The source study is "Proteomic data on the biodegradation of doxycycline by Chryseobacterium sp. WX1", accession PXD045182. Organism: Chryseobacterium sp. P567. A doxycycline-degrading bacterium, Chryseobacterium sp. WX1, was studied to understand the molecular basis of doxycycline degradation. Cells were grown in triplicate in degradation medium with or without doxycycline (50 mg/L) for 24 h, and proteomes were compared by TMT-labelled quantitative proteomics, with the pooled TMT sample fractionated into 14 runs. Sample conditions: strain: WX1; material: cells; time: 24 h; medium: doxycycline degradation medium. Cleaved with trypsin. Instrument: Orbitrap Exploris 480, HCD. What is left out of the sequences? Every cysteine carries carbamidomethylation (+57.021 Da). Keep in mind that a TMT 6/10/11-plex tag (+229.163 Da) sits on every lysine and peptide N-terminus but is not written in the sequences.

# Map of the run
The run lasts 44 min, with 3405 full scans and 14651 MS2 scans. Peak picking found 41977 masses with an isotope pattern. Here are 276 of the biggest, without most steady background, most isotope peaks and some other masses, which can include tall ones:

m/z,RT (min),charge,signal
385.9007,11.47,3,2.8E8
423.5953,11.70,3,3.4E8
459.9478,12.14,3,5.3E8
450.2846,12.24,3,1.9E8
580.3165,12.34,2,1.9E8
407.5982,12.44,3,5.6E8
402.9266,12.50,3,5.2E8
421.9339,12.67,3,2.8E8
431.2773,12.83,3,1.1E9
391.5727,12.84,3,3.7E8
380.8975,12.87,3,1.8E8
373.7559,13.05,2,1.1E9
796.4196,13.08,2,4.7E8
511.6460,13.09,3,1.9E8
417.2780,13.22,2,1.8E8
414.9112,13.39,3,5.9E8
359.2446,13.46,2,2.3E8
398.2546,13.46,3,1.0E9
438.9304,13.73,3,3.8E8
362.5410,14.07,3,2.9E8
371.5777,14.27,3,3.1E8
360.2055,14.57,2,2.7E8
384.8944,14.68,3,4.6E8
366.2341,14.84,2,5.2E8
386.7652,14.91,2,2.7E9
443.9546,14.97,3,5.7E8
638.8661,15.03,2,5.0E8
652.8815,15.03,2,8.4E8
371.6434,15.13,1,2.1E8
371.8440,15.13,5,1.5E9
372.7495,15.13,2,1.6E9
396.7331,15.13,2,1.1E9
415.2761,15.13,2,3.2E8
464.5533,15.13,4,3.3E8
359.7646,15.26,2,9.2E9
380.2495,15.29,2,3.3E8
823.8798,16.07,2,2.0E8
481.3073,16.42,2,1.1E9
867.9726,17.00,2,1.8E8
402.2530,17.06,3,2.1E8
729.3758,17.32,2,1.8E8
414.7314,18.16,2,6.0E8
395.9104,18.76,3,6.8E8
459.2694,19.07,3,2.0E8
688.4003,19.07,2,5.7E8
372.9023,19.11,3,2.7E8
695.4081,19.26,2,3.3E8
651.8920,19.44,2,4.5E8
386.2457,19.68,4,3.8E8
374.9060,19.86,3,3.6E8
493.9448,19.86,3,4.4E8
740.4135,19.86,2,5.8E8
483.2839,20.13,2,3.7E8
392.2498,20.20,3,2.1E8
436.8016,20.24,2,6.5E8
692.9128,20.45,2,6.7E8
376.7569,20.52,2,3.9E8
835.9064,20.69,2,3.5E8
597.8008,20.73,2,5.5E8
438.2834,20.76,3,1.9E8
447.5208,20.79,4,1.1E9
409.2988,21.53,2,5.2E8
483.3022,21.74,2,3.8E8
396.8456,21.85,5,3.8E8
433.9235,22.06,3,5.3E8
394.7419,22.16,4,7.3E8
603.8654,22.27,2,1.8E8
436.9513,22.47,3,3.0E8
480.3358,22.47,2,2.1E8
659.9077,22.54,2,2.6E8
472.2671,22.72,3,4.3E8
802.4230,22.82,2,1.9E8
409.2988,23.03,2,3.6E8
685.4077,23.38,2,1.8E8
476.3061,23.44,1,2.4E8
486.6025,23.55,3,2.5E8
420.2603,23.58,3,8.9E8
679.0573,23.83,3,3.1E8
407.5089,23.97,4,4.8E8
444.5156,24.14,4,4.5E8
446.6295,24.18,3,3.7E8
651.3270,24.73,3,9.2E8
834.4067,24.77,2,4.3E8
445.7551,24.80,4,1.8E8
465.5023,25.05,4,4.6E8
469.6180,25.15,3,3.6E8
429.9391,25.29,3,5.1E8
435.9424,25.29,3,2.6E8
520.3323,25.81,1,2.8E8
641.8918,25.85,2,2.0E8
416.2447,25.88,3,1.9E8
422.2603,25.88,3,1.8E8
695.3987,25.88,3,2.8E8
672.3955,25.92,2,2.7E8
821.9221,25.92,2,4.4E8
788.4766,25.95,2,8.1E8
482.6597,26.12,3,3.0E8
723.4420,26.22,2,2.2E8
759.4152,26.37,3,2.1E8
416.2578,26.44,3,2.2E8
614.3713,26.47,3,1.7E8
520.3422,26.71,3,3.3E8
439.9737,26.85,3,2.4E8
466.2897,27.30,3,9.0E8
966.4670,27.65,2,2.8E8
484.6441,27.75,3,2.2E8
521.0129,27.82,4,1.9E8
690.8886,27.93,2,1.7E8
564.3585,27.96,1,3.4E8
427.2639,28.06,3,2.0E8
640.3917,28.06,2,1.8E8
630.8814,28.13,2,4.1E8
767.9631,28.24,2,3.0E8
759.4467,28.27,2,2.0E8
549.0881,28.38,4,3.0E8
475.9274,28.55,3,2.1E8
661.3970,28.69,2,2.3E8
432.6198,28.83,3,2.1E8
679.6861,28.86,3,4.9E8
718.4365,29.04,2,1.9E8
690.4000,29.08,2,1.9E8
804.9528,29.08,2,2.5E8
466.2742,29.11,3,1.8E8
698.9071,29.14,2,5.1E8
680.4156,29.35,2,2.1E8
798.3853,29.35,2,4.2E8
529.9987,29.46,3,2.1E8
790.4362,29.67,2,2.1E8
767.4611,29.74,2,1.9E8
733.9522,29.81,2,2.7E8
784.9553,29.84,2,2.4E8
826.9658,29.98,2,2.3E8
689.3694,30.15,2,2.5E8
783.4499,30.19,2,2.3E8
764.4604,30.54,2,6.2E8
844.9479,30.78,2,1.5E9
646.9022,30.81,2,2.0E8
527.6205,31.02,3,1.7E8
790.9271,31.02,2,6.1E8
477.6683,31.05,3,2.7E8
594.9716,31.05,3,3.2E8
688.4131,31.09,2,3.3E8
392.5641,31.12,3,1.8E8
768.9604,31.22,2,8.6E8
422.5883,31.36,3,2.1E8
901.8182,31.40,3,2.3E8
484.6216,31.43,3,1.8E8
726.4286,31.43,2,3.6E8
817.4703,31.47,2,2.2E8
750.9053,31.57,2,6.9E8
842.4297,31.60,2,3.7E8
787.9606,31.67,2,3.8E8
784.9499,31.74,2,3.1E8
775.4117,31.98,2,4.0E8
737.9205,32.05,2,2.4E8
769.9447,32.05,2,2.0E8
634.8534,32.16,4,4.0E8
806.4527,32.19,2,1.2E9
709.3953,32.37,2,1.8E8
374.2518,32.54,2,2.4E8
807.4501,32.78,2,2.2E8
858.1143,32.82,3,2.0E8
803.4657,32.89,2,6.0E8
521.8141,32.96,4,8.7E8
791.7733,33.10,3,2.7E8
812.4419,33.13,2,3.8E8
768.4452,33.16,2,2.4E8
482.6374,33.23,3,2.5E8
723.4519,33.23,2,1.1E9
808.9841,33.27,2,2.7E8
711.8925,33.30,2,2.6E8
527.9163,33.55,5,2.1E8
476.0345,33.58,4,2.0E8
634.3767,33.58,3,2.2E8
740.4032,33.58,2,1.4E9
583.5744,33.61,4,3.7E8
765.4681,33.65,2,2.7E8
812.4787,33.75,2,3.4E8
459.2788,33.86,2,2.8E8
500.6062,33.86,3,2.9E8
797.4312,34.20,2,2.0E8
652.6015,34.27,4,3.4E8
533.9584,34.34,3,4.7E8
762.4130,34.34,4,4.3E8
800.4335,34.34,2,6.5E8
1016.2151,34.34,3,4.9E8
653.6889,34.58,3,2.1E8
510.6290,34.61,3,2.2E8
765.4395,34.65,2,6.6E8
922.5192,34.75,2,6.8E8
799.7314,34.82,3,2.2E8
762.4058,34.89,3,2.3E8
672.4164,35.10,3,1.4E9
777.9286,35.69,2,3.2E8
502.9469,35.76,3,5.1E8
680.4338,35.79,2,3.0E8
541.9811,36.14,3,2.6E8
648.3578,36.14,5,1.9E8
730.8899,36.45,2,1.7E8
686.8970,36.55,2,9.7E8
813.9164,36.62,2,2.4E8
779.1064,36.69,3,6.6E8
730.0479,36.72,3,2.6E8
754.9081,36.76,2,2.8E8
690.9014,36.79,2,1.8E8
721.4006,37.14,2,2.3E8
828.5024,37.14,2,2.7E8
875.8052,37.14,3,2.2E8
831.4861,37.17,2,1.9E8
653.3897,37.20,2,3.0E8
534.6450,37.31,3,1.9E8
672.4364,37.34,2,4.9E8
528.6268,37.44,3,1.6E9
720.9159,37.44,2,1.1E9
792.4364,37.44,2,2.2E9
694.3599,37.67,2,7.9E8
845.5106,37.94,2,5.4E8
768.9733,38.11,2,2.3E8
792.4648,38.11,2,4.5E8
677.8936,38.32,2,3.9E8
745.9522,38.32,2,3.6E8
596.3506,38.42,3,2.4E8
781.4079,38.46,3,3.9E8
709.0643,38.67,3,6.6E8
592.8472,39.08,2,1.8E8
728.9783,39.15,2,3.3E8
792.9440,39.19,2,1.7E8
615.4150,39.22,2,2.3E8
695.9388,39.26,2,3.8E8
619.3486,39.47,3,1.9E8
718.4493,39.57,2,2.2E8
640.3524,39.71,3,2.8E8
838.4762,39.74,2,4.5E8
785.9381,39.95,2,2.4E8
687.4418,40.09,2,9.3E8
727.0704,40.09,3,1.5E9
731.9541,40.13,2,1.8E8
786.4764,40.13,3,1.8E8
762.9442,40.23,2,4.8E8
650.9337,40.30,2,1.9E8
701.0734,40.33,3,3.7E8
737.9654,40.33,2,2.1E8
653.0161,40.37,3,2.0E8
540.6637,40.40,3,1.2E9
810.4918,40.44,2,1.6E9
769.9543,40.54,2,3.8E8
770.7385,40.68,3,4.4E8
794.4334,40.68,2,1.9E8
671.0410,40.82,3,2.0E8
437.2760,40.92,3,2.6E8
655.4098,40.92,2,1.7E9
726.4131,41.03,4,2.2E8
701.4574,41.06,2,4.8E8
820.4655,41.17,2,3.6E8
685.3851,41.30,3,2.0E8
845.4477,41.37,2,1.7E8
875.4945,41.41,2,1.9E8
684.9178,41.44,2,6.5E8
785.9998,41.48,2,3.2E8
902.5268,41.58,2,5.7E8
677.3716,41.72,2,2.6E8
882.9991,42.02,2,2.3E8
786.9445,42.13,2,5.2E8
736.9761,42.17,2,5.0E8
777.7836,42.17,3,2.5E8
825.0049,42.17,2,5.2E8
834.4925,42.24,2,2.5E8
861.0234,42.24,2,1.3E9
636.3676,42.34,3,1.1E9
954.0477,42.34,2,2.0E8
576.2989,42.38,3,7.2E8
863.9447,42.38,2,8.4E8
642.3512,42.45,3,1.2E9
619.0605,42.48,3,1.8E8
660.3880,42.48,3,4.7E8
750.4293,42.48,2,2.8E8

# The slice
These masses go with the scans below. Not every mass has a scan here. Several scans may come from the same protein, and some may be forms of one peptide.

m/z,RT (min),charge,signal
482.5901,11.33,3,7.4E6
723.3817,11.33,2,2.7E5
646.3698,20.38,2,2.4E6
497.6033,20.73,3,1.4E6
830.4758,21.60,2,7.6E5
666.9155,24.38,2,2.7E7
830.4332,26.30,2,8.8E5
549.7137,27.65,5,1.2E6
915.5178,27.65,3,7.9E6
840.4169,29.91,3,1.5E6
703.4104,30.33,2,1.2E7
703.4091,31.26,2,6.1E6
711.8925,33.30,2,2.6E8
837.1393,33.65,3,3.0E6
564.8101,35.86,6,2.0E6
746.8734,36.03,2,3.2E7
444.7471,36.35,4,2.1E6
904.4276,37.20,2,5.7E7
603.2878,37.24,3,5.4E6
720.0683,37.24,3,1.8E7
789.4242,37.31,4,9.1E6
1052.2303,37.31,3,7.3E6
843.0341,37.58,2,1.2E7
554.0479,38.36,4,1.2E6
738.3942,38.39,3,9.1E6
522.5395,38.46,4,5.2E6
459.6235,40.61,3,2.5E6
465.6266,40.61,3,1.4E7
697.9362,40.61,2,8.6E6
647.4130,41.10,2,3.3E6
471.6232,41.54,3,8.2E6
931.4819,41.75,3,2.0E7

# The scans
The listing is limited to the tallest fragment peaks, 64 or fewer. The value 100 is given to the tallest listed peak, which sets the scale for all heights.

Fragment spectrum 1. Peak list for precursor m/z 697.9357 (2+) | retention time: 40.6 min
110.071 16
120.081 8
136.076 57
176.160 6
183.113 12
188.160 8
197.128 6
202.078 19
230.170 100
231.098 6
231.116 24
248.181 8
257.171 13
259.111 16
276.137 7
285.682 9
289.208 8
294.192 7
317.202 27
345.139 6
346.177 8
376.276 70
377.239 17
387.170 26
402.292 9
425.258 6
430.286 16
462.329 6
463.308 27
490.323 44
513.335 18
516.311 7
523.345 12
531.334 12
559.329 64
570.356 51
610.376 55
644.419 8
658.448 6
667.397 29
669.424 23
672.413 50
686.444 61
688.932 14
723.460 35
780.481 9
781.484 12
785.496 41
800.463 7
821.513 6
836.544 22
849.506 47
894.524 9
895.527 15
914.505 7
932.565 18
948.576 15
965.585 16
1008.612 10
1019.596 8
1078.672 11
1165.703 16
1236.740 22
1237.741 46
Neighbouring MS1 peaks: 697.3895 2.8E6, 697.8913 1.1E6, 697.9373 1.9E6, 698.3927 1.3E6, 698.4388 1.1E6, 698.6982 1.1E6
Rank 1: SLEIIFSK
ID confidence: confident
Competing matches: none in contention
Protein: Type VI secretion system baseplate subunit TssK (EU348_11190, A0A411DMX4, Chryseobacterium indologenes)
Matched peaks:
- imm. F, 120.081
- whole tag, 230.170
- a1, 289.208
- b1, 317.202
- y1, 376.276
- a2, 402.292
- b2, 430.286
- y2, 463.308
- a3, 531.334
- b3, 559.329
- y3, 610.376
- a4, 644.419
- b4, 672.413
- p-H2O++, 688.932
- y4, 723.460
- b5, 785.496
- y5, 836.544
- b6, 932.565
- y6, 965.585
- b7, 1019.596
- y7, 1078.672

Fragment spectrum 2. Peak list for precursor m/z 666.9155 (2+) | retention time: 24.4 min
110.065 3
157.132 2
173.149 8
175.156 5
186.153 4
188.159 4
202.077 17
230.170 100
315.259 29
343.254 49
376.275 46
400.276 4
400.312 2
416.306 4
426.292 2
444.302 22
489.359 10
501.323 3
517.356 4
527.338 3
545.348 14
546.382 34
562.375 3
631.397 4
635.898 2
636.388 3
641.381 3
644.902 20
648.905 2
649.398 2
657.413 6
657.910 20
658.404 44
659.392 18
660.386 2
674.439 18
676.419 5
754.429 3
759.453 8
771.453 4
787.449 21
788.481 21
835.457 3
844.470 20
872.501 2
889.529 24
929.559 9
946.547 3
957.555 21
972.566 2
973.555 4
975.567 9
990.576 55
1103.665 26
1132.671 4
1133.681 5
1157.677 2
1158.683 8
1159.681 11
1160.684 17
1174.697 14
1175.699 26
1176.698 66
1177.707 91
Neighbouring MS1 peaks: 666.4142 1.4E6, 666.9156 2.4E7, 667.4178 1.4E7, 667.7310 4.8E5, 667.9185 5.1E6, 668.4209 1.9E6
Rank 1: LTTNQGLK
ID confidence: confident
Competing matches: none in contention
Protein: Catalase (EU348_10760, A0A411DMR4, Chryseobacterium indologenes)
Matched peaks:
- whole tag, 230.170
- a1, 315.259
- b1, 343.254
- y1, 376.275
- a2, 416.306
- b2-H2O, 426.292
- b2, 444.302
- y2, 489.359
- a3, 517.356
- b3-H2O, 527.338
- b3, 545.348
- y3, 546.382
- a4, 631.397
- b4-H2O, 641.381
- y4-NH3, 657.413
- p-H2O++, 657.910
- p-NH3++, 658.404
- b4, 659.392
- y4, 674.439
- a5, 759.453
- y5-NH3, 771.453
- b5, 787.449
- y5, 788.481
- b6, 844.470
- y6-NH3, 872.501
- y6, 889.529
- a7, 929.559
- b7, 957.555
- y7-H2O, 972.566
- y7-NH3, 973.555
- y7, 990.576

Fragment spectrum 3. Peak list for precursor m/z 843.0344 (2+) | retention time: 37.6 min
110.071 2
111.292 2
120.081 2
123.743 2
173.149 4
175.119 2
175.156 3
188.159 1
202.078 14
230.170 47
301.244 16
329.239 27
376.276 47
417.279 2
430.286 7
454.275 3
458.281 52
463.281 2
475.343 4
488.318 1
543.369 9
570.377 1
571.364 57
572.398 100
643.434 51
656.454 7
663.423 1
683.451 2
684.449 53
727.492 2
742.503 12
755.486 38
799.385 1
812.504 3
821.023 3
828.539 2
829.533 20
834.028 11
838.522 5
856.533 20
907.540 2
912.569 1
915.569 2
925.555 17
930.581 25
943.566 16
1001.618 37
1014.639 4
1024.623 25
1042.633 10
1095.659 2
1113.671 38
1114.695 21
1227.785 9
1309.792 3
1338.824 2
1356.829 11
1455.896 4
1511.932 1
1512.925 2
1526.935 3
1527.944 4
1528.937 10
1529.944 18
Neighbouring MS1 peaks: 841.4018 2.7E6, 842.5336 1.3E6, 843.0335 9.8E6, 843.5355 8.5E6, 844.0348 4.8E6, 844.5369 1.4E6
Rank 1: VELIATSVAPVK
ID confidence: confident
Competing matches: none in contention
Protein: Catalase (EU348_10760, A0A411DMR4, Chryseobacterium indologenes)
Matched peaks:
- whole tag, 230.170
- a1, 301.244
- b1, 329.239
- y1, 376.276
- a2, 430.286
- b2, 458.281
- y2, 475.343
- a3, 543.369
- b3, 571.364
- y3, 572.398
- y4, 643.434
- a4, 656.454
- b4, 684.449
- a5, 727.492
- y5, 742.503
- b5, 755.486
- y6-NH3, 812.504
- a6, 828.539
- y6, 829.533
- p-H2O++, 834.028
- b6-H2O, 838.522
- b6, 856.533
- y7-H2O, 912.569
- a7, 915.569
- b7-H2O, 925.555
- y7, 930.581
- b7, 943.566
- y8, 1001.618
- a8, 1014.639
- b8-H2O, 1024.623
- b8, 1042.633
- b9-H2O, 1095.659
- b9, 1113.671
- y9, 1114.695
- y10, 1227.785
- b11, 1309.792
- y11-H2O, 1338.824
- y11, 1356.829

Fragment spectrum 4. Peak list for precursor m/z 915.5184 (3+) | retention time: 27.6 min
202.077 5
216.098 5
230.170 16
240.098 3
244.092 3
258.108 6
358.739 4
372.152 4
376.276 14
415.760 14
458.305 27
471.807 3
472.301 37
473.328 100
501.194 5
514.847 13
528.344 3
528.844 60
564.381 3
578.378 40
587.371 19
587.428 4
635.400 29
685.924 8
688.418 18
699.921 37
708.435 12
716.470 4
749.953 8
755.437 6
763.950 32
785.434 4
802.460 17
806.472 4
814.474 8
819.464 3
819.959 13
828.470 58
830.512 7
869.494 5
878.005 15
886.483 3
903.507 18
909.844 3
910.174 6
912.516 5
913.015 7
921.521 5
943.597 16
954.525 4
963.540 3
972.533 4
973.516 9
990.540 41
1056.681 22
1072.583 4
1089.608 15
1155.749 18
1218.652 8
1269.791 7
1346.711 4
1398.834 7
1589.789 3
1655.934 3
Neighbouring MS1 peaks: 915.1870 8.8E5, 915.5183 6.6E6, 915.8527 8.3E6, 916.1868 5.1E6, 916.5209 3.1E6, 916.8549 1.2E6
Rank 1: KENIIVNEQEVSTNTNPK
ID confidence: confident
Competing matches: none in contention
Protein: Type VI secretion system baseplate subunit TssK (EU348_11190, A0A411DMX4, Chryseobacterium indologenes)
Matched peaks:
- internal-TN, 216.098
- whole tag, 230.170
- internal-EQ-H2O, 240.098
- internal-EN, 244.092
- internal-EQ, 258.108
- b2++, 358.739
- internal-NEQ, 372.152
- y1, 376.276
- b3++, 415.760
- b4++, 472.301
- y2, 473.328
- internal-NEQE, 501.194
- b5++, 528.844
- b6++, 578.378
- y3, 587.371
- b1, 587.428
- b7++, 635.400
- y4, 688.418
- b8++, 699.921
- b2, 716.470
- b9-NH3++, 755.437
- b9++, 763.950
- y5-NH3, 785.434
- y5, 802.460
- b10-H2O++, 819.464
- b10-NH3++, 819.959
- b10++, 828.470
- b3, 830.512
- b11-NH3++, 869.494
- b11++, 878.005
- y6-NH3, 886.483
- y6, 903.507
- p-NH3+++, 909.844
- p-NH3+++ iso1, 910.174
- b12-H2O++, 912.516
- b12-NH3++, 913.015
- b12++, 921.521
- b4, 943.597
- b13-NH3++, 963.540
- y7-H2O, 972.533
- y7-NH3, 973.516
- y7, 990.540
- b5, 1056.681
- y8-NH3, 1072.583
- y8, 1089.608
- b6, 1155.749
- y9, 1218.652
- b7, 1269.791
- y10, 1346.711
- b8, 1398.834
- y12, 1589.789
- b10, 1655.934

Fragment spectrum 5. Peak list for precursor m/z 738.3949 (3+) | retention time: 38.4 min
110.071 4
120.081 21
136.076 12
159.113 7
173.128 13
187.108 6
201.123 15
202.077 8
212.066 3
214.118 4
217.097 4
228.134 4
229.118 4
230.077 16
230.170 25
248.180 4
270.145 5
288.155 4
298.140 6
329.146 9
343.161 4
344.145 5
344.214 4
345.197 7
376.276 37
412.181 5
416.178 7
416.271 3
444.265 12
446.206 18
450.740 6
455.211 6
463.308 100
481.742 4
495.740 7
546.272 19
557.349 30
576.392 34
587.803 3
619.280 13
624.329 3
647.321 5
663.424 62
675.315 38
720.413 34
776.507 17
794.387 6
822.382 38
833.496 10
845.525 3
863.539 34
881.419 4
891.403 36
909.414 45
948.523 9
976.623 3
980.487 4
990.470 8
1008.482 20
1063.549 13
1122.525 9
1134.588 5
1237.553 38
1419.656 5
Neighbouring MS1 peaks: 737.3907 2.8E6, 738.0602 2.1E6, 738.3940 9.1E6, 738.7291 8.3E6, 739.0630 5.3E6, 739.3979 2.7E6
Rank 1: NSDEFSVNDISLSISK
ID confidence: confident
Competing matches: none in contention
Protein: ABC transporter ATP-binding protein (EU348_12840, A0A411DNS0, Chryseobacterium indologenes)
Matched peaks:
- imm. F, 120.081
- internal-SV-CO, 159.113
- internal-IS-CO, 173.128
- internal-SV, 187.108
- internal-IS, 201.123
- internal-VN, 214.118
- internal-DI, 229.118
- internal-ND, 230.077
- whole tag, 230.170
- internal-SLS-H2O, 270.145
- internal-SLS, 288.155
- internal-VND, 329.146
- internal-NDI, 343.161
- b1, 344.214
- y1, 376.276
- internal-SVND, 416.178
- y2, 463.308
- b3, 546.272
- y3, 576.392
- a4, 647.321
- y4, 663.424
- b4, 675.315
- y5, 776.507
- a5, 794.387
- b5, 822.382
- y6-H2O, 845.525
- y6, 863.539
- a6, 881.419
- b6-H2O, 891.403
- b6, 909.414
- y7, 976.623
- a7, 980.487
- b7-H2O, 990.470
- b7, 1008.482
- b8, 1122.525
- b9, 1237.553
- b11-H2O, 1419.656

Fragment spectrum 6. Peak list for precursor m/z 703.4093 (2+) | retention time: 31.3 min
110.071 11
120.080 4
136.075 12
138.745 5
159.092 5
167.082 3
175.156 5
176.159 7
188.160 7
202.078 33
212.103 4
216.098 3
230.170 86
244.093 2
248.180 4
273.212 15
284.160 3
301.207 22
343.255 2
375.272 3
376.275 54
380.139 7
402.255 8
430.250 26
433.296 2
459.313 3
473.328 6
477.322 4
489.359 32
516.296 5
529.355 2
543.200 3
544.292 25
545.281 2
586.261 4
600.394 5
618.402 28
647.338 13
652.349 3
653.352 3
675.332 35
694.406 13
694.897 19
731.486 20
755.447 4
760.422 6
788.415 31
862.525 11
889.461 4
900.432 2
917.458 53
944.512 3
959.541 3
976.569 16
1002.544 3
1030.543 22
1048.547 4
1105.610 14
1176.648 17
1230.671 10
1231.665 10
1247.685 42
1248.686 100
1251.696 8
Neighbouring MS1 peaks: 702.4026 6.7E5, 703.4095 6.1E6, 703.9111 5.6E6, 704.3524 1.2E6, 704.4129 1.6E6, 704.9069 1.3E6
Rank 1: AENMIEIK
ID confidence: confident
Competing matches: none in contention
Protein: ABC transporter ATP-binding protein (EU348_12840, A0A411DNS0, Chryseobacterium indologenes)
Matched peaks:
- internal-EN-CO, 216.098
- whole tag, 230.170
- internal-EN, 244.093
- a1, 273.212
- b1, 301.207
- y1, 376.275
- a2, 402.255
- b2, 430.250
- y2, 489.359
- a3, 516.296
- b3, 544.292
- y3-H2O, 600.394
- y3, 618.402
- a4, 647.338
- b4, 675.332
- p-H2O++, 694.406
- p-NH3++, 694.897
- y4, 731.486
- a5, 760.422
- b5, 788.415
- y5, 862.525
- a6, 889.461
- b6-NH3, 900.432
- b6, 917.458
- y6-NH3, 959.541
- y6, 976.569
- a7, 1002.544
- b7, 1030.543
- y7, 1105.610

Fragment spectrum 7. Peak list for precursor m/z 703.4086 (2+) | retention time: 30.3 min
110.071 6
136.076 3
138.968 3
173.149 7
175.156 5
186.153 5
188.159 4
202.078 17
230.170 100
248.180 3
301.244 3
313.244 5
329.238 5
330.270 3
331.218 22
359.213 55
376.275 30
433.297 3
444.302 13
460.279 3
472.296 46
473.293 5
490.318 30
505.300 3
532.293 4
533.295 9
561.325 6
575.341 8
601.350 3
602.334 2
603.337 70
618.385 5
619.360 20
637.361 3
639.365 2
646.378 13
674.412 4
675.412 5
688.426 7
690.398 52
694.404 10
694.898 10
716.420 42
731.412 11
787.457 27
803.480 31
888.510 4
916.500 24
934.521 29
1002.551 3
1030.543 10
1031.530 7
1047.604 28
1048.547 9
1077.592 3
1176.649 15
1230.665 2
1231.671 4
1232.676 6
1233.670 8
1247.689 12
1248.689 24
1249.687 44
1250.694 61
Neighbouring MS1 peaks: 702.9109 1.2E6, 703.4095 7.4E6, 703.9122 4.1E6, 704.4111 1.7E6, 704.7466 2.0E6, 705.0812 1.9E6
Rank 1: ELMIAENK
ID confidence: confident
Competing matches: none in contention
Protein: Catalase (EU348_10760, A0A411DMR4, Chryseobacterium indologenes)
Matched peaks:
- whole tag, 230.170
- a1, 331.218
- b1, 359.213
- y1, 376.275
- a2, 444.302
- b2, 472.296
- y2-NH3, 473.293
- y2, 490.318
- a3, 575.341
- y3-H2O, 601.350
- y3-NH3, 602.334
- b3, 603.337
- y3, 619.360
- a4, 688.426
- y4, 690.398
- p-H2O++, 694.404
- p-NH3++, 694.898
- b4, 716.420
- b5, 787.457
- y5, 803.480
- a6, 888.510
- b6, 916.500
- y6, 934.521
- a7, 1002.551
- b7, 1030.543
- y7, 1047.604

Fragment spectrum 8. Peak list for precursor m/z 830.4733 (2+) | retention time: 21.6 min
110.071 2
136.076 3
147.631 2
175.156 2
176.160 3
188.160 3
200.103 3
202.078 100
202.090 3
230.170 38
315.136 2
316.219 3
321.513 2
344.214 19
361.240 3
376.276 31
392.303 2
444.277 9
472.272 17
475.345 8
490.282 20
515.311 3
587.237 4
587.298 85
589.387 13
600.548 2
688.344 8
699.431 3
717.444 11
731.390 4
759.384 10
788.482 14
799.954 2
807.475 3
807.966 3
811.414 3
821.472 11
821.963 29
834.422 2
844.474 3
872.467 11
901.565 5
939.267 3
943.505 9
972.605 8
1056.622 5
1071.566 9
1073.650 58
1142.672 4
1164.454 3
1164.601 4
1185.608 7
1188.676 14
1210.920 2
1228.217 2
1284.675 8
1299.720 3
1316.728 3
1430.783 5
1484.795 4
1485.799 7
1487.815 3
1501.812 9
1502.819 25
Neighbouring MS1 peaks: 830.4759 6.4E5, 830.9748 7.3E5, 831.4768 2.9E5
Rank 1: NQN[+0.9840]TALAQNVK
ID confidence: confident
Competing matches: none in contention
Protein: Type VI secretion system baseplate subunit TssK (EU348_11190, A0A411DMX4, Chryseobacterium indologenes)
Matched peaks:
- internal-AQ, 200.103
- whole tag, 230.170
- a1, 316.219
- b1, 344.214
- y1, 376.276
- a2, 444.277
- b2, 472.272
- y2, 475.345
- b3, 587.298
- y3, 589.387
- b4, 688.344
- y4-H2O, 699.431
- y4, 717.444
- a5, 731.390
- b5, 759.384
- y5, 788.482
- p-H2O++, 821.472
- p-NH3++, 821.963
- a6, 844.474
- b6, 872.467
- y6, 901.565
- b7, 943.505
- y7, 972.605
- y8-NH3, 1056.622
- b8, 1071.566
- y8, 1073.650
- b9, 1185.608
- y9, 1188.676
- b10, 1284.675
- y10-NH3, 1299.720
- y10, 1316.728

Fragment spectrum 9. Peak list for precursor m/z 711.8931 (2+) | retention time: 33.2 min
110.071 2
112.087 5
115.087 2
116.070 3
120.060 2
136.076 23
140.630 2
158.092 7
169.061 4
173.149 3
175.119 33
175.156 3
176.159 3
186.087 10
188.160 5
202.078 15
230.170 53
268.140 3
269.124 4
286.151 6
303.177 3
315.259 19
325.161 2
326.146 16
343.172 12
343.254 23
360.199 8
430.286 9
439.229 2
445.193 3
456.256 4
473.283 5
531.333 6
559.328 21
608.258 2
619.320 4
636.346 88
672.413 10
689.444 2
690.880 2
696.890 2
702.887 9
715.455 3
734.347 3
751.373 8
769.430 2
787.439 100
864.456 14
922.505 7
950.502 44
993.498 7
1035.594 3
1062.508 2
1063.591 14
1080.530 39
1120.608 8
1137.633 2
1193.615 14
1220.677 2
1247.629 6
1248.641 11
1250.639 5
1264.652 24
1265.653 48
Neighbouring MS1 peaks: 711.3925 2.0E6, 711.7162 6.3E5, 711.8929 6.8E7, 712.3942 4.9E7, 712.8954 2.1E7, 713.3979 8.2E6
Rank 1: LSELDYIGQR
ID confidence: confident
Competing matches: none in contention
Protein: Type VI secretion system baseplate subunit TssK (EU348_11190, A0A411DMX4, Chryseobacterium indologenes)
Matched peaks:
- imm. R-NH3, 112.087
- imm. Y, 136.076
- y1-NH3, 158.092
- y1, 175.119
- internal-GQ, 186.087
- whole tag, 230.170
- y2-NH3, 286.151
- y2, 303.177
- a1, 315.259
- y3-NH3, 343.172
- b1, 343.254
- y3, 360.199
- b2, 430.286
- internal-SELD, 445.193
- y4-NH3, 456.256
- y4, 473.283
- a3, 531.333
- b3, 559.328
- y5-NH3, 619.320
- y5, 636.346
- b4, 672.413
- p-H2O++, 702.887
- y6-NH3, 734.347
- y6, 751.373
- b5-H2O, 769.430
- b5, 787.439
- y7, 864.456
- a6, 922.505
- b6, 950.502
- y8, 993.498
- a7, 1035.594
- b7, 1063.591
- y9, 1080.530
- b8, 1120.608

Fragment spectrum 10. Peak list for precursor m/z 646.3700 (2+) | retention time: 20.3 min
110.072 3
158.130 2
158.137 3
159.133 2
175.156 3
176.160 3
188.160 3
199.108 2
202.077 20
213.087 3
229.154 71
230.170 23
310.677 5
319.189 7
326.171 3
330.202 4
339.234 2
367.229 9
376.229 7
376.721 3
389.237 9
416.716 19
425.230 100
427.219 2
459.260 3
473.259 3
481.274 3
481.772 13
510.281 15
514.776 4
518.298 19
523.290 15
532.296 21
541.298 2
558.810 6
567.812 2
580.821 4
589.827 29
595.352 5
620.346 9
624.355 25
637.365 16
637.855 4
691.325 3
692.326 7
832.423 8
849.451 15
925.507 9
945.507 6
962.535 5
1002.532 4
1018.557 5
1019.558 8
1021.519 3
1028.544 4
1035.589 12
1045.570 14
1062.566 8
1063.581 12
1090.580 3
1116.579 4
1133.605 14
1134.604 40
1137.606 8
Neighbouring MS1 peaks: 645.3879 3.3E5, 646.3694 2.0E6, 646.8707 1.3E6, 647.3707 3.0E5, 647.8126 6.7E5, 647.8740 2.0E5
Rank 1: HNRPDLTPL
ID confidence: confident
Competing matches: none in contention
Protein: Nucleotide sugar dehydrogenase (EU348_16750, A0A411DQT2, Chryseobacterium indologenes)
Matched peaks:
- imm. H, 110.072
- internal-TP, 199.108
- internal-PD, 213.087
- y2, 229.154
- whole tag, 230.170
- internal-PDL, 326.171
- y3, 330.202
- a1, 339.234
- b1, 367.229
- b5-NH3++, 416.716
- b5++, 425.230
- internal-PDLT, 427.219
- b6-NH3++, 473.259
- b2, 481.274
- b6++, 481.772
- b7-H2O++, 523.290
- b7++, 532.296
- b8++, 580.821
- b3-NH3, 620.346
- p-NH3++, 637.855
- b5-NH3, 832.423
- b5, 849.451
- y8, 925.507
- b6-NH3, 945.507
- b6, 962.535
- a7, 1035.589
- b7-H2O, 1045.570
- b7, 1063.581

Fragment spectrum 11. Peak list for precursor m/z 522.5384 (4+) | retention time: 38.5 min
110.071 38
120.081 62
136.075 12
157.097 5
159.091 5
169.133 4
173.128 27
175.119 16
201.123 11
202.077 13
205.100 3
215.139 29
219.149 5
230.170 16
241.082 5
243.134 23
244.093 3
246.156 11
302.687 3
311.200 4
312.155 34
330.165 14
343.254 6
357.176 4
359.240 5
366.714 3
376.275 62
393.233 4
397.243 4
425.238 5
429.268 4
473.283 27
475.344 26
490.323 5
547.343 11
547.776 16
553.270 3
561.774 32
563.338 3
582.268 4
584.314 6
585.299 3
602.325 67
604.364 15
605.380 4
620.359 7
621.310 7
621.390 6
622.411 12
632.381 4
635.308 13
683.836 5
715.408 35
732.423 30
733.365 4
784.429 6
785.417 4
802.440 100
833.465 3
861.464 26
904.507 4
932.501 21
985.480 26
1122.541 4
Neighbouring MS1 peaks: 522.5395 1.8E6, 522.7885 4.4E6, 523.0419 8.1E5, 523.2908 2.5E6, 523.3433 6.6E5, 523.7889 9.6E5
Rank 1: YLGGYSDHFPVFVK
ID confidence: confident
Competing matches: none in contention
Protein: Endonuclease (EU348_06530, A0A411DKG4, Chryseobacterium indologenes)
Matched peaks:
- imm. H, 110.071
- imm. F, 120.081
- imm. Y, 136.075
- whole tag, 230.170
- y1, 376.275
- b1, 393.233
- y2, 475.344
- b8++, 561.774
- b3, 563.338
- y3-NH3, 605.380
- b4, 620.359
- y3, 622.411
- b9++, 635.308
- b10++, 683.836
- b11++, 733.365
- b7, 985.480
- b8, 1122.541

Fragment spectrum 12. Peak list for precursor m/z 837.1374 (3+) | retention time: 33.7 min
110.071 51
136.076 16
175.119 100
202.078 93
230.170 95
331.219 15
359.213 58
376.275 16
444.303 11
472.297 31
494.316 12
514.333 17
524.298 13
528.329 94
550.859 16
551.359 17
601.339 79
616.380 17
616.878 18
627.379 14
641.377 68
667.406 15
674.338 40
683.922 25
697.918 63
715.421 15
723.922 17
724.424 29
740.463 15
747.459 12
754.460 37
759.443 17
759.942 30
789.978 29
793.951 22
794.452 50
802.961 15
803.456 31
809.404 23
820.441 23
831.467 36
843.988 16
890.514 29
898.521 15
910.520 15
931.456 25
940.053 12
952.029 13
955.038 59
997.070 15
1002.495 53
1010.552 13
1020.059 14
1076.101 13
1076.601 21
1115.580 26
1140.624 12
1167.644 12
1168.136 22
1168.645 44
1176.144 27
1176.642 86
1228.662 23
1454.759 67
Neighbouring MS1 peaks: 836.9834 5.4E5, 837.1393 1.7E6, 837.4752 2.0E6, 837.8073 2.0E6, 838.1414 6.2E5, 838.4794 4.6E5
Rank 1: EIEPKPELIASNVNLNDR
ID confidence: confident
Competing matches: none in contention
Protein: TolC family protein (EU348_15825, A0A411DQF6, Chryseobacterium indologenes)
Matched peaks:
- y1, 175.119
- whole tag, 230.170
- a1, 331.219
- b1, 359.213
- a2, 444.303
- b2, 472.297
- b5++, 528.329
- b3, 601.339
- b7++, 641.377
- b8++, 697.918
- b9++, 754.460
- b10++, 789.978
- p-NH3+++, 831.467
- b12++, 890.514
- y8, 931.456
- b13++, 940.053
- y15++, 955.038
- b14++, 997.070
- y9, 1002.495
- y16-H2O++, 1010.552
- y17++, 1076.101
- y17++ iso1, 1076.601
- y10, 1115.580
- y11, 1228.662
- y13, 1454.759

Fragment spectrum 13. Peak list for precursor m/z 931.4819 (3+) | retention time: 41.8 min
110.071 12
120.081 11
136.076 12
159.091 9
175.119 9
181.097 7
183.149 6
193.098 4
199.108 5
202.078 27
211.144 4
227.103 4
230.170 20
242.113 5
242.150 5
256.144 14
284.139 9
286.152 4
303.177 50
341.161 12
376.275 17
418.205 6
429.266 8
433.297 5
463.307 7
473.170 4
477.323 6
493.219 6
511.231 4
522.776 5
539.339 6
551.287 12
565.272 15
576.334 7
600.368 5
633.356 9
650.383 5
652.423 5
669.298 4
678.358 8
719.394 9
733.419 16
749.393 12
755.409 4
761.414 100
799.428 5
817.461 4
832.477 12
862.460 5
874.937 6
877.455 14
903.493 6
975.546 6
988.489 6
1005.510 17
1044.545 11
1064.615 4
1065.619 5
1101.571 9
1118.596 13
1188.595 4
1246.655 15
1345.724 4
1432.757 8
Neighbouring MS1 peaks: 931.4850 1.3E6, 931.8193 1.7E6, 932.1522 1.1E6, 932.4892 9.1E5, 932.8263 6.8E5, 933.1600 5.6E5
Rank 1: AQFGQPWGSTASVQLQQAIFDQR
ID confidence: confident
Competing matches: none in contention
Protein: TolC family protein (EU348_15825, A0A411DQF6, Chryseobacterium indologenes)
Matched peaks:
- imm. F, 120.081
- imm. W, 159.091
- y1, 175.119
- whole tag, 230.170
- internal-QL, 242.150
- internal-PW-CO, 256.144
- internal-PW, 284.139
- y2-NH3, 286.152
- y2, 303.177
- internal-PWG, 341.161
- y3, 418.205
- b2, 429.266
- y9-NH3++, 551.287
- y4, 565.272
- b3, 576.334
- b4, 633.356
- y5, 678.358
- a5, 733.419
- y6, 749.393
- b5, 761.414
- y7, 877.455
- y8-NH3, 988.489
- y8, 1005.510
- b7, 1044.545
- b8, 1101.571
- y9, 1118.596
- b9, 1188.595
- y10, 1246.655
- y11, 1345.724
- y12, 1432.757

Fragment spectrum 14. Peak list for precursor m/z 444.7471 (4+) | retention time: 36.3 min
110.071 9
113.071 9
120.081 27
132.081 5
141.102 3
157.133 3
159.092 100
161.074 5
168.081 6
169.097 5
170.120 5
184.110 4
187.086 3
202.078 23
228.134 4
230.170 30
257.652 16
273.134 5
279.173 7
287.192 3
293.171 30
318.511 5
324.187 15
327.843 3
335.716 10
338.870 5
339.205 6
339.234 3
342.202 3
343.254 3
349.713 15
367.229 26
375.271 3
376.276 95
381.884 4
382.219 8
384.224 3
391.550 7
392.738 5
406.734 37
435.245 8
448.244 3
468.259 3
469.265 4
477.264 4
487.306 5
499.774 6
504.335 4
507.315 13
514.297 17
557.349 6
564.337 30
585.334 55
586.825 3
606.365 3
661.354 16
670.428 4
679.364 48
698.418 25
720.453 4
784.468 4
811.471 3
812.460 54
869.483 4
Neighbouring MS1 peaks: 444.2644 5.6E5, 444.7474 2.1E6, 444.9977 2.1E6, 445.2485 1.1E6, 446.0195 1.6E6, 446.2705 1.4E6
Rank 1: HFAINWVDGMK
ID confidence: confident
Competing matches: none in contention
Protein: Type VI secretion system baseplate subunit TssK (EU348_11190, A0A411DMX4, Chryseobacterium indologenes)
Matched peaks:
- imm. H, 110.071
- imm. F, 120.081
- imm. W, 159.092
- internal-IN, 228.134
- whole tag, 230.170
- b2++, 257.652
- b3++, 293.171
- a1, 339.234
- b4++, 349.713
- b1, 367.229
- y1, 376.276
- b5++, 406.734
- b6++, 499.774
- y2, 507.315
- b2, 514.297
- y3, 564.337
- b3, 585.334
- y4-H2O, 661.354
- a4, 670.428
- y4, 679.364
- b4, 698.418
- a5, 784.468
- b5, 812.460

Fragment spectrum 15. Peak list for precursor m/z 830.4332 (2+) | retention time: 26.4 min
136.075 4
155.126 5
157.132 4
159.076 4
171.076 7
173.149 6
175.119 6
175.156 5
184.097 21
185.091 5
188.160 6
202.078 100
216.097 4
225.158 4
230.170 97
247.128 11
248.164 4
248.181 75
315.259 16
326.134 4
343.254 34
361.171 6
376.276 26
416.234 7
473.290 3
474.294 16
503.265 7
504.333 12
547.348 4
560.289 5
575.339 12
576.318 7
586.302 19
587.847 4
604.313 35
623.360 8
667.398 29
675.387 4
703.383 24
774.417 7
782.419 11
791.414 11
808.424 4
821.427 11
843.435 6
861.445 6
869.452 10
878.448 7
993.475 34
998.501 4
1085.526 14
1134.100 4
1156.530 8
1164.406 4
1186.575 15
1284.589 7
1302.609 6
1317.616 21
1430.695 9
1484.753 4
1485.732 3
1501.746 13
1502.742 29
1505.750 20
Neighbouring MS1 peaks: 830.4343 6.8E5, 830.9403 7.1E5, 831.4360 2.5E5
Rank 1: LMTSESDYQK
ID confidence: confident
Competing matches: none in contention
Protein: FUSC family protein (EG352_09005, A0AAD0YUU9, Chryseobacterium indologenes)
Matched peaks:
- imm. Y, 136.075
- whole tag, 230.170
- a1, 315.259
- b1, 343.254
- y1, 376.276
- b2, 474.294
- y2, 504.333
- a3, 547.348
- b3, 575.339
- y3, 667.398
- y4, 782.419
- b5, 791.414
- p-H2O++, 821.427
- y5, 869.452
- b6, 878.448
- b7, 993.475
- y6, 998.501
- y7, 1085.526
- b8, 1156.530
- y8, 1186.575
- b9, 1284.589
- y9, 1317.616

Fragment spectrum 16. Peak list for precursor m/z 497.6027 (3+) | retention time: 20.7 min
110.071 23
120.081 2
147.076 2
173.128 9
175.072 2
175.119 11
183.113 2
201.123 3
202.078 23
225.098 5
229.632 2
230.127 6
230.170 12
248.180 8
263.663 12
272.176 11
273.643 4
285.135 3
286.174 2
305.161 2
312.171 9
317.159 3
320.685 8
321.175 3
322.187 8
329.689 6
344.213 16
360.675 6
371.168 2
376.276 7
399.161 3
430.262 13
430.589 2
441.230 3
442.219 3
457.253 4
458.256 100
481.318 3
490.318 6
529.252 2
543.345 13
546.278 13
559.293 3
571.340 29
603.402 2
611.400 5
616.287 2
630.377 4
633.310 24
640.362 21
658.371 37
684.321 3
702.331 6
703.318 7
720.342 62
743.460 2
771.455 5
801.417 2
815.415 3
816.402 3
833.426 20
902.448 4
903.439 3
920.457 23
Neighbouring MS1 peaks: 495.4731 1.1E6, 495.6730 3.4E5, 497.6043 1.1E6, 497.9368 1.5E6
Rank 1: NNISLSSSHFR
ID confidence: confident
Competing matches: none in contention
Protein: FUSC family protein (EG352_09005, A0AAD0YUU9, Chryseobacterium indologenes)
Matched peaks:
- imm. H, 110.071
- imm. F, 120.081
- internal-SS-CO, 147.076
- internal-IS-CO, 173.128
- internal-SS, 175.072
- y1, 175.119
- internal-IS-H2O, 183.113
- internal-IS, 201.123
- internal-SH, 225.098
- y3++, 230.127
- whole tag, 230.170
- y4++, 273.643
- internal-HF, 285.135
- y2-NH3, 305.161
- y5++, 317.159
- y2, 322.187
- b1, 344.213
- y6++, 360.675
- internal-SSSH, 399.161
- a2, 430.262
- b2-NH3, 441.230
- y3-NH3, 442.219
- b2, 458.256
- y4-NH3, 529.252
- a3, 543.345
- y4, 546.278
- b3, 571.340
- y5-NH3, 616.287
- a4, 630.377
- y5, 633.310
- b4-H2O, 640.362
- b4, 658.371
- y6-H2O, 702.331
- y6-NH3, 703.318
- y6, 720.342
- a5, 743.460
- b5, 771.455
- y7-H2O, 815.415
- y7-NH3, 816.402
- y7, 833.426
- y8-H2O, 902.448
- y8-NH3, 903.439
- y8, 920.457

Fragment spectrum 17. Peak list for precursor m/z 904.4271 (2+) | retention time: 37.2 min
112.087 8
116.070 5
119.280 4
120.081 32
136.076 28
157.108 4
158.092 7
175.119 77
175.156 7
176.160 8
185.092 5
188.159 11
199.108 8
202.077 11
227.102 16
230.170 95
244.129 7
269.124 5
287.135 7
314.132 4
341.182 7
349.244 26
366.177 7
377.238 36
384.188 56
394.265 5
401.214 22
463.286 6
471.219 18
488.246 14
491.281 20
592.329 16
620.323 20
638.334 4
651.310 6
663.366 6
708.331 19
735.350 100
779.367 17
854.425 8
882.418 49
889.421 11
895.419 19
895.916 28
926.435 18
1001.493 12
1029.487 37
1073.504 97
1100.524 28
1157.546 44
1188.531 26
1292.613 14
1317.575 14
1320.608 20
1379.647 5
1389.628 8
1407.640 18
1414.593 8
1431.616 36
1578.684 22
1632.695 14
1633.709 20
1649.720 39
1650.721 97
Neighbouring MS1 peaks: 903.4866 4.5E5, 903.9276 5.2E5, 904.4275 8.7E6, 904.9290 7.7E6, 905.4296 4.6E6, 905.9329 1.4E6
Rank 1: FNEDFFAGYSPER
ID confidence: confident
Competing matches: none in contention
Protein: Nucleotide sugar dehydrogenase (EU348_16750, A0A411DQT2, Chryseobacterium indologenes)
Matched peaks:
- imm. R-NH3, 112.087
- imm. F, 120.081
- imm. Y, 136.076
- y1-H2O, 157.108
- y1-NH3, 158.092
- y1, 175.119
- internal-SP, 185.092
- internal-PE-CO, 199.108
- internal-PE, 227.102
- whole tag, 230.170
- y2-NH3, 287.135
- internal-SPE, 314.132
- a1, 349.244
- b1, 377.238
- y3-NH3, 384.188
- y3, 401.214
- a2, 463.286
- y4-NH3, 471.219
- y4, 488.246
- b2, 491.281
- a3, 592.329
- b3, 620.323
- y5, 651.310
- y6, 708.331
- b4, 735.350
- y7, 779.367
- a5, 854.425
- b5, 882.418
- p-H2O++, 895.419
- p-NH3++, 895.916
- y8, 926.435
- a6, 1001.493
- b6, 1029.487
- y9, 1073.504
- b7, 1100.524
- b8, 1157.546
- y10, 1188.531
- a9, 1292.613
- y11, 1317.575
- b9, 1320.608
- a10, 1379.647
- b10-H2O, 1389.628
- b10, 1407.640
- y12-NH3, 1414.593
- y12, 1431.616

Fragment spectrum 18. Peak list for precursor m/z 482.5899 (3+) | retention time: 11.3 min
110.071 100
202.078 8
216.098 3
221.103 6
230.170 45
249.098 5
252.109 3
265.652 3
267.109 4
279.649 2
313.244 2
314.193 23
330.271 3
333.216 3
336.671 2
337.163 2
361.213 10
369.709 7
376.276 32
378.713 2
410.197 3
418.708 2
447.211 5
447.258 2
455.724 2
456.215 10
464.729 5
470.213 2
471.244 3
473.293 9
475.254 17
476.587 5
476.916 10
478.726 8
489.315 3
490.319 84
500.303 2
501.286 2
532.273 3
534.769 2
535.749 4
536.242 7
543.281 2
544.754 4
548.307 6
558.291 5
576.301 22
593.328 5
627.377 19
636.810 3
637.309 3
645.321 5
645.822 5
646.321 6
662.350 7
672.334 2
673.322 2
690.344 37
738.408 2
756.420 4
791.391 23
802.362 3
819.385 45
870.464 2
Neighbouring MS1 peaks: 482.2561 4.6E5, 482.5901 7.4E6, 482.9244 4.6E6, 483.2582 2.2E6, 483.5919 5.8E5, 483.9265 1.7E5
Rank 1: MNTNEHNK
ID confidence: confident
Competing matches: none in contention
Protein: Catalase (EU348_10760, A0A411DMR4, Chryseobacterium indologenes)
Matched peaks:
- imm. H, 110.071
- internal-NT, 216.098
- whole tag, 230.170
- internal-EH-H2O, 249.098
- internal-HN, 252.109
- internal-EH, 267.109
- y3++, 314.193
- a1, 333.216
- b1, 361.213
- y4-H2O++, 369.709
- y1, 376.276
- y4++, 378.713
- a2, 447.258
- b6-NH3++, 470.213
- y2-NH3, 473.293
- b2, 475.254
- p-H2O+++, 476.587
- p-NH3+++, 476.916
- b6++, 478.726
- y2, 490.319
- y7-NH3++, 534.769
- b7++, 535.749
- y7++, 543.281
- a3, 548.307
- b3-H2O, 558.291
- b3, 576.301
- y3, 627.377
- a4, 662.350
- b4-H2O, 672.334
- b4-NH3, 673.322
- b4, 690.344
- y4-H2O, 738.408
- y4, 756.420
- a5, 791.391
- b5-NH3, 802.362
- b5, 819.385
- y5, 870.464

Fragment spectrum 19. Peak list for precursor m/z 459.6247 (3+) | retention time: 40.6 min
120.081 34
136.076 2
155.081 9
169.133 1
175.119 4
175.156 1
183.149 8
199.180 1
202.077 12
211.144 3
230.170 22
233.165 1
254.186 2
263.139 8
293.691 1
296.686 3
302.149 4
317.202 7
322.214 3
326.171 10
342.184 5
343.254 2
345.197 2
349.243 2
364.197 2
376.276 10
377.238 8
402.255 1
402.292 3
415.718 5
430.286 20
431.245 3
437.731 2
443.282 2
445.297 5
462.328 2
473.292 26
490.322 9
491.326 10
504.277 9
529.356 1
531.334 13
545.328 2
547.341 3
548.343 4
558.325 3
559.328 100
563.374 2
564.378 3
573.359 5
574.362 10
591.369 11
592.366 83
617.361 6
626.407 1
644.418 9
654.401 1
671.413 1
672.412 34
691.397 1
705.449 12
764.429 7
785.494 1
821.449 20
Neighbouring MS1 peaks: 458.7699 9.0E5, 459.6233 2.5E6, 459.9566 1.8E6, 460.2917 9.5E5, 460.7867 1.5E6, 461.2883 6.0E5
Against scan 1, the neutral mass is about 18.00 Da lighter. Recurring here: scan 1's b1, b2, b3, b4, b5 and y1. Shifted by that mass: scan 1's y2 to 445.297, y3 to 592.366, y4 to 705.449.
Rank 1: SLEIIFS[-18.0106]K
ID confidence: fairly confident
Competing matches: none in contention
Protein: Type VI secretion system baseplate subunit TssK (EU348_11190, A0A411DMX4, Chryseobacterium indologenes)
Matched peaks:
- imm. F, 120.081
- whole tag, 230.170
- y3++, 296.686
- b1, 317.202
- y1, 376.276
- a2, 402.292
- b2, 430.286
- y2, 445.297
- a3, 531.334
- b3, 559.328
- y3, 592.366
- a4, 644.418
- b4-H2O, 654.401
- b4, 672.412
- y4, 705.449
- b5, 785.494

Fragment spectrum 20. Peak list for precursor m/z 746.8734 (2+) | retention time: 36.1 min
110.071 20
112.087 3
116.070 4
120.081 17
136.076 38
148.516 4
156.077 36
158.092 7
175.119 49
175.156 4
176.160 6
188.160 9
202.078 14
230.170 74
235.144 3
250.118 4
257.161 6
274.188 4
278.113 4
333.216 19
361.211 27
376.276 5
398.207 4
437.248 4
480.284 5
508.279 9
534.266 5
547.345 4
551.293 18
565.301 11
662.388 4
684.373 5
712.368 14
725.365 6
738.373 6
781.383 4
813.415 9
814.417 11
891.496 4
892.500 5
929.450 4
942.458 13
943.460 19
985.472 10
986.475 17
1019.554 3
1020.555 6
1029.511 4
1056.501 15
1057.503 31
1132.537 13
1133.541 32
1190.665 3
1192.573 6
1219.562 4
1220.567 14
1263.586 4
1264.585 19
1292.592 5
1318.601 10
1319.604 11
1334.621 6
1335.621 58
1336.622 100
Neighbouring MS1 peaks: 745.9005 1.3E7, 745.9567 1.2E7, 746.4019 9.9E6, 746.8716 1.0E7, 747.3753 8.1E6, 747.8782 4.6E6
Rank 1: MFGFTENYVR
ID confidence: confident
Competing matches: none in contention
Protein: Threonylcarbamoyladenosine tRNA methylthiotransferase MtaB (mtaB, A0AAD1DXD4, Chryseobacterium indologenes)
Matched peaks:
- imm. R-NH3, 112.087
- imm. F, 120.081
- imm. Y, 136.076
- y1-NH3, 158.092
- y1, 175.119
- whole tag, 230.170
- y2-NH3, 257.161
- y2, 274.188
- a1, 333.216
- b1, 361.211
- y3, 437.248
- a2, 480.284
- b2, 508.279
- y4-NH3, 534.266
- y4, 551.293
- b3, 565.301
- a4, 684.373
- b4, 712.368
- y6, 781.383
- b5, 813.415
- b6, 942.458
- y8, 985.472
- b7, 1056.501
- y9, 1132.537
- b8, 1219.562

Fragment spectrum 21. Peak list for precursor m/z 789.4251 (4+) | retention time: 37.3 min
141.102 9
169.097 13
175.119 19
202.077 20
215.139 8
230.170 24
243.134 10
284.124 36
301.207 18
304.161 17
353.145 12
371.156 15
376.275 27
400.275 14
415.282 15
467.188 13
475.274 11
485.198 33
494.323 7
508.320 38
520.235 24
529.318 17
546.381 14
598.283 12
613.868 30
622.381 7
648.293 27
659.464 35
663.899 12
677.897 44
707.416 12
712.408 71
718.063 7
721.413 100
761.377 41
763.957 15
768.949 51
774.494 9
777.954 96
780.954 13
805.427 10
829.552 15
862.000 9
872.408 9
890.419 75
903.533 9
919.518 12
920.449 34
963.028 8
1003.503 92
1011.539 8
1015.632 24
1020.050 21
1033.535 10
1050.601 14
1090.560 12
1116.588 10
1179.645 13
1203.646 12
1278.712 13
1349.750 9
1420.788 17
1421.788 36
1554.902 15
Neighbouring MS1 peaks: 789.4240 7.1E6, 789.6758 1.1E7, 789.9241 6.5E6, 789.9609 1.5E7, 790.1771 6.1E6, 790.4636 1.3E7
Rank 1: KLEWPNQSLPADSNIIELQSEER
ID confidence: confident
Competing matches: none in contention
Protein: a variant or close relative of Catalase (EU348_10760, A0A411DMR4, Chryseobacterium indologenes)
Matched peaks:
- internal-PA-CO, 141.102
- internal-PA, 169.097
- y1, 175.119
- internal-LE-CO, 215.139
- whole tag, 230.170
- internal-LE, 243.134
- internal-PAD, 284.124
- y2, 304.161
- internal-PADS, 371.156
- b3++, 415.282
- internal-PADSN, 485.198
- b4++, 508.320
- y4, 520.235
- internal-PADSNI, 598.283
- b6++, 613.868
- y5, 648.293
- b7++, 677.897
- b8-H2O++, 712.408
- b8++, 721.413
- y6, 761.377
- b9-H2O++, 768.949
- b9++, 777.954
- b3, 829.552
- b11++, 862.000
- y7-H2O, 872.408
- y7, 890.419
- b12++, 919.518
- b13++, 963.028
- y8, 1003.503
- b14-NH3++, 1011.539
- b4, 1015.632
- b14++, 1020.050
- y9, 1116.588
- b9, 1554.902

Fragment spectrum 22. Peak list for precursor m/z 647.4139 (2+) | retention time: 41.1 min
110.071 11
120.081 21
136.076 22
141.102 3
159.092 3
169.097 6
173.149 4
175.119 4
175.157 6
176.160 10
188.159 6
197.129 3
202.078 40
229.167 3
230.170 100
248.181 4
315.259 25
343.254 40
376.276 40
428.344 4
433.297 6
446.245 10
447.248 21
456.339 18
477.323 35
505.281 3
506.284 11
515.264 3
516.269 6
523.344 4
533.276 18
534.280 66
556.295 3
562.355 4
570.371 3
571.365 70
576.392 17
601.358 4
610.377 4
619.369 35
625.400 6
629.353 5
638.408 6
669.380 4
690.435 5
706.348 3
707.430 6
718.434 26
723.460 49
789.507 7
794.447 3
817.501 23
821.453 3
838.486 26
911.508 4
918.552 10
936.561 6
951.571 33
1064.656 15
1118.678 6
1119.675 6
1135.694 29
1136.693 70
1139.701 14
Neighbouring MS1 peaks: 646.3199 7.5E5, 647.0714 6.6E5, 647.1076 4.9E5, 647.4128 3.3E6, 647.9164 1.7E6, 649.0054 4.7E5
Rank 1: LLDFVTK
ID confidence: fairly confident
Competing matches: none in contention
Protein: Phosphatase PAP2 family protein (EU348_11365, A0A411DN78, Chryseobacterium indologenes)
Matched peaks:
- imm. F, 120.081
- whole tag, 230.170
- a1, 315.259
- b1, 343.254
- y1, 376.276
- a2, 428.344
- b2, 456.339
- y2, 477.323
- b3, 571.365
- y3, 576.392
- p-H2O++, 638.408
- a4, 690.435
- b4, 718.434
- y4, 723.460
- a5, 789.507
- b5, 817.501
- y5-NH3, 821.453
- y5, 838.486
- b6, 918.552
- y6, 951.571

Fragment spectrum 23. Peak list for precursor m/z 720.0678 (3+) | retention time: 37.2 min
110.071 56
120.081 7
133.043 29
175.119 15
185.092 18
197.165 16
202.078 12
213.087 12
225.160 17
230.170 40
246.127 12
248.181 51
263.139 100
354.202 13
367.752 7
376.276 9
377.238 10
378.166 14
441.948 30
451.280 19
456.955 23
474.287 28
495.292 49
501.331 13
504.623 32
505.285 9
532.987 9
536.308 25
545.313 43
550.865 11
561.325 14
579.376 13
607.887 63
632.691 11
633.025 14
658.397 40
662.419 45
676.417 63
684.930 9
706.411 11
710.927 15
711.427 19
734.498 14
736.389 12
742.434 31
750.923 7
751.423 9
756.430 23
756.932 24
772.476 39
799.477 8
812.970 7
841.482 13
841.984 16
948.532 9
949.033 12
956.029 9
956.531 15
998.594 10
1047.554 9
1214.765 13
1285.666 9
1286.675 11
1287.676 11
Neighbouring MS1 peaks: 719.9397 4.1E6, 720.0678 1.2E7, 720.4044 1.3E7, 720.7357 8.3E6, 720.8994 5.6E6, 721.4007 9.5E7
Rank 1: FKPGLVGGHCIGVDPF
ID confidence: confident
Competing matches: none in contention
Protein: Nucleotide sugar dehydrogenase (EU348_16750, A0A411DQT2, Chryseobacterium indologenes)
Matched peaks:
- imm. H, 110.071
- imm. F, 120.081
- imm. C(cam), 133.043
- whole tag, 230.170
- y2, 263.139
- b2++, 367.752
- b1, 377.238
- y3, 378.166
- b5++, 501.331
- b6++, 550.865
- b7++, 579.376
- b8++, 607.887
- b9++, 676.417
- b2, 734.498
- b10++, 756.430
- b10++ iso1, 756.932
- b11++, 812.970
- b12++, 841.482
- b12++ iso1, 841.984
- b14++, 948.532
- b14++ iso1, 949.033
- b8, 1214.765

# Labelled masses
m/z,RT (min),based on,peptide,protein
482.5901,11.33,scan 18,MNTNEHNK,Catalase (A0A411DMR4)
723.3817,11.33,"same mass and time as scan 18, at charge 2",MNTNEHNK,Catalase (A0A411DMR4)
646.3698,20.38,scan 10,HNRPDLTPL,Nucleotide sugar dehydrogenase (A0A411DQT2)
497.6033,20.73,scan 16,NNISLSSSHFR,FUSC family protein (A0AAD0YUU9)
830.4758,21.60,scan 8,NQN[+0.9840]TALAQNVK,Type VI secretion system baseplate subunit TssK (A0A411DMX4)
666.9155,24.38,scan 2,LTTNQGLK,Catalase (A0A411DMR4)
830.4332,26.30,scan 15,LMTSESDYQK,FUSC family protein (A0AAD0YUU9)
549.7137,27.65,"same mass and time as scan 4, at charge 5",KENIIVNEQEVSTNTNPK,Type VI secretion system baseplate subunit TssK (A0A411DMX4)
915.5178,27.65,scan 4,KENIIVNEQEVSTNTNPK,Type VI secretion system baseplate subunit TssK (A0A411DMX4)
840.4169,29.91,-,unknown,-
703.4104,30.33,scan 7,ELMIAENK,Catalase (A0A411DMR4)
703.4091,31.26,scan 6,AENMIEIK,ABC transporter ATP-binding protein (A0A411DNS0)
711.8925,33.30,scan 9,LSELDYIGQR,Type VI secretion system baseplate subunit TssK (A0A411DMX4)
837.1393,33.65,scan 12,EIEPKPELIASNVNLNDR,TolC family protein (A0A411DQF6)
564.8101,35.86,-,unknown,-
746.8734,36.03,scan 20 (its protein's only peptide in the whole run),MFGFTENYVR,mtaB (rests on one peptide)
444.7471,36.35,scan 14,HFAINWVDGMK,Type VI secretion system baseplate subunit TssK (A0A411DMX4)
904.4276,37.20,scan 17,FNEDFFAGYSPER,Nucleotide sugar dehydrogenase (A0A411DQT2)
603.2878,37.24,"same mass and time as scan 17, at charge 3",FNEDFFAGYSPER,Nucleotide sugar dehydrogenase (A0A411DQT2)
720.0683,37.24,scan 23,FKPGLVGGHCIGVDPF,Nucleotide sugar dehydrogenase (A0A411DQT2)
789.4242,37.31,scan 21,KLEWPNQSLPADSNIIELQSEER,a variant or close relative of Catalase (A0A411DMR4)
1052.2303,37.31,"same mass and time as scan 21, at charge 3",KLEWPNQSLPADSNIIELQSEER,a variant or close relative of Catalase (A0A411DMR4)
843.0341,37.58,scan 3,VELIATSVAPVK,Catalase (A0A411DMR4)
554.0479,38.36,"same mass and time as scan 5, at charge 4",NSDEFSVNDISLSISK,ABC transporter ATP-binding protein (A0A411DNS0)
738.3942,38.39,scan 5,NSDEFSVNDISLSISK,ABC transporter ATP-binding protein (A0A411DNS0)
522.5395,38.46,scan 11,YLGGYSDHFPVFVK,Endonuclease (A0A411DKG4)
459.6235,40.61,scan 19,SLEIIFS[-18.0106]K,Type VI secretion system baseplate subunit TssK (A0A411DMX4)
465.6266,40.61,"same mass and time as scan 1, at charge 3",SLEIIFSK,Type VI secretion system baseplate subunit TssK (A0A411DMX4)
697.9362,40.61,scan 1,SLEIIFSK,Type VI secretion system baseplate subunit TssK (A0A411DMX4)
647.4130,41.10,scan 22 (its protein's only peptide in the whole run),LLDFVTK,Phosphatase PAP2 family protein (A0A411DN78) (rests on one peptide)
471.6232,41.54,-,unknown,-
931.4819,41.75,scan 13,AQFGQPWGSTASVQLQQAIFDQR,TolC family protein (A0A411DQF6)

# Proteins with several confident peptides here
- Scans 1, 4, 8, 9, 14 and 19: 5 peptides of Type VI secretion system baseplate subunit TssK (EU348_11190, A0A411DMX4, Chryseobacterium indologenes). These scans cover residues 7-17, 227-237 and 337-372 of its 379 residues.
- Scans 2, 3, 7, 18 and 21: 5 peptides of Catalase (EU348_10760, A0A411DMR4, Chryseobacterium indologenes) or of its close relatives.
- Scans 5 and 6: 2 peptides of ABC transporter ATP-binding protein (EU348_12840, A0A411DNS0, Chryseobacterium indologenes). These scans cover residues 2-9 and 17-32 of its 252 residues.
- Scans 10, 17 and 23: 3 peptides of Nucleotide sugar dehydrogenase (EU348_16750, A0A411DQT2, Chryseobacterium indologenes). These scans cover residues 100-108, 152-164 and 261-276 of its 431 residues.
- Scans 12 and 13: 2 peptides of TolC family protein (EU348_15825, A0A411DQF6, Chryseobacterium indologenes). These scans cover residues 100-122 and 243-260 of its 450 residues.
- Scans 15 and 16: 2 peptides of FUSC family protein (EG352_09005, A0AAD0YUU9, Chryseobacterium indologenes). These scans cover residues 251-260 and 388-398 of its 754 residues.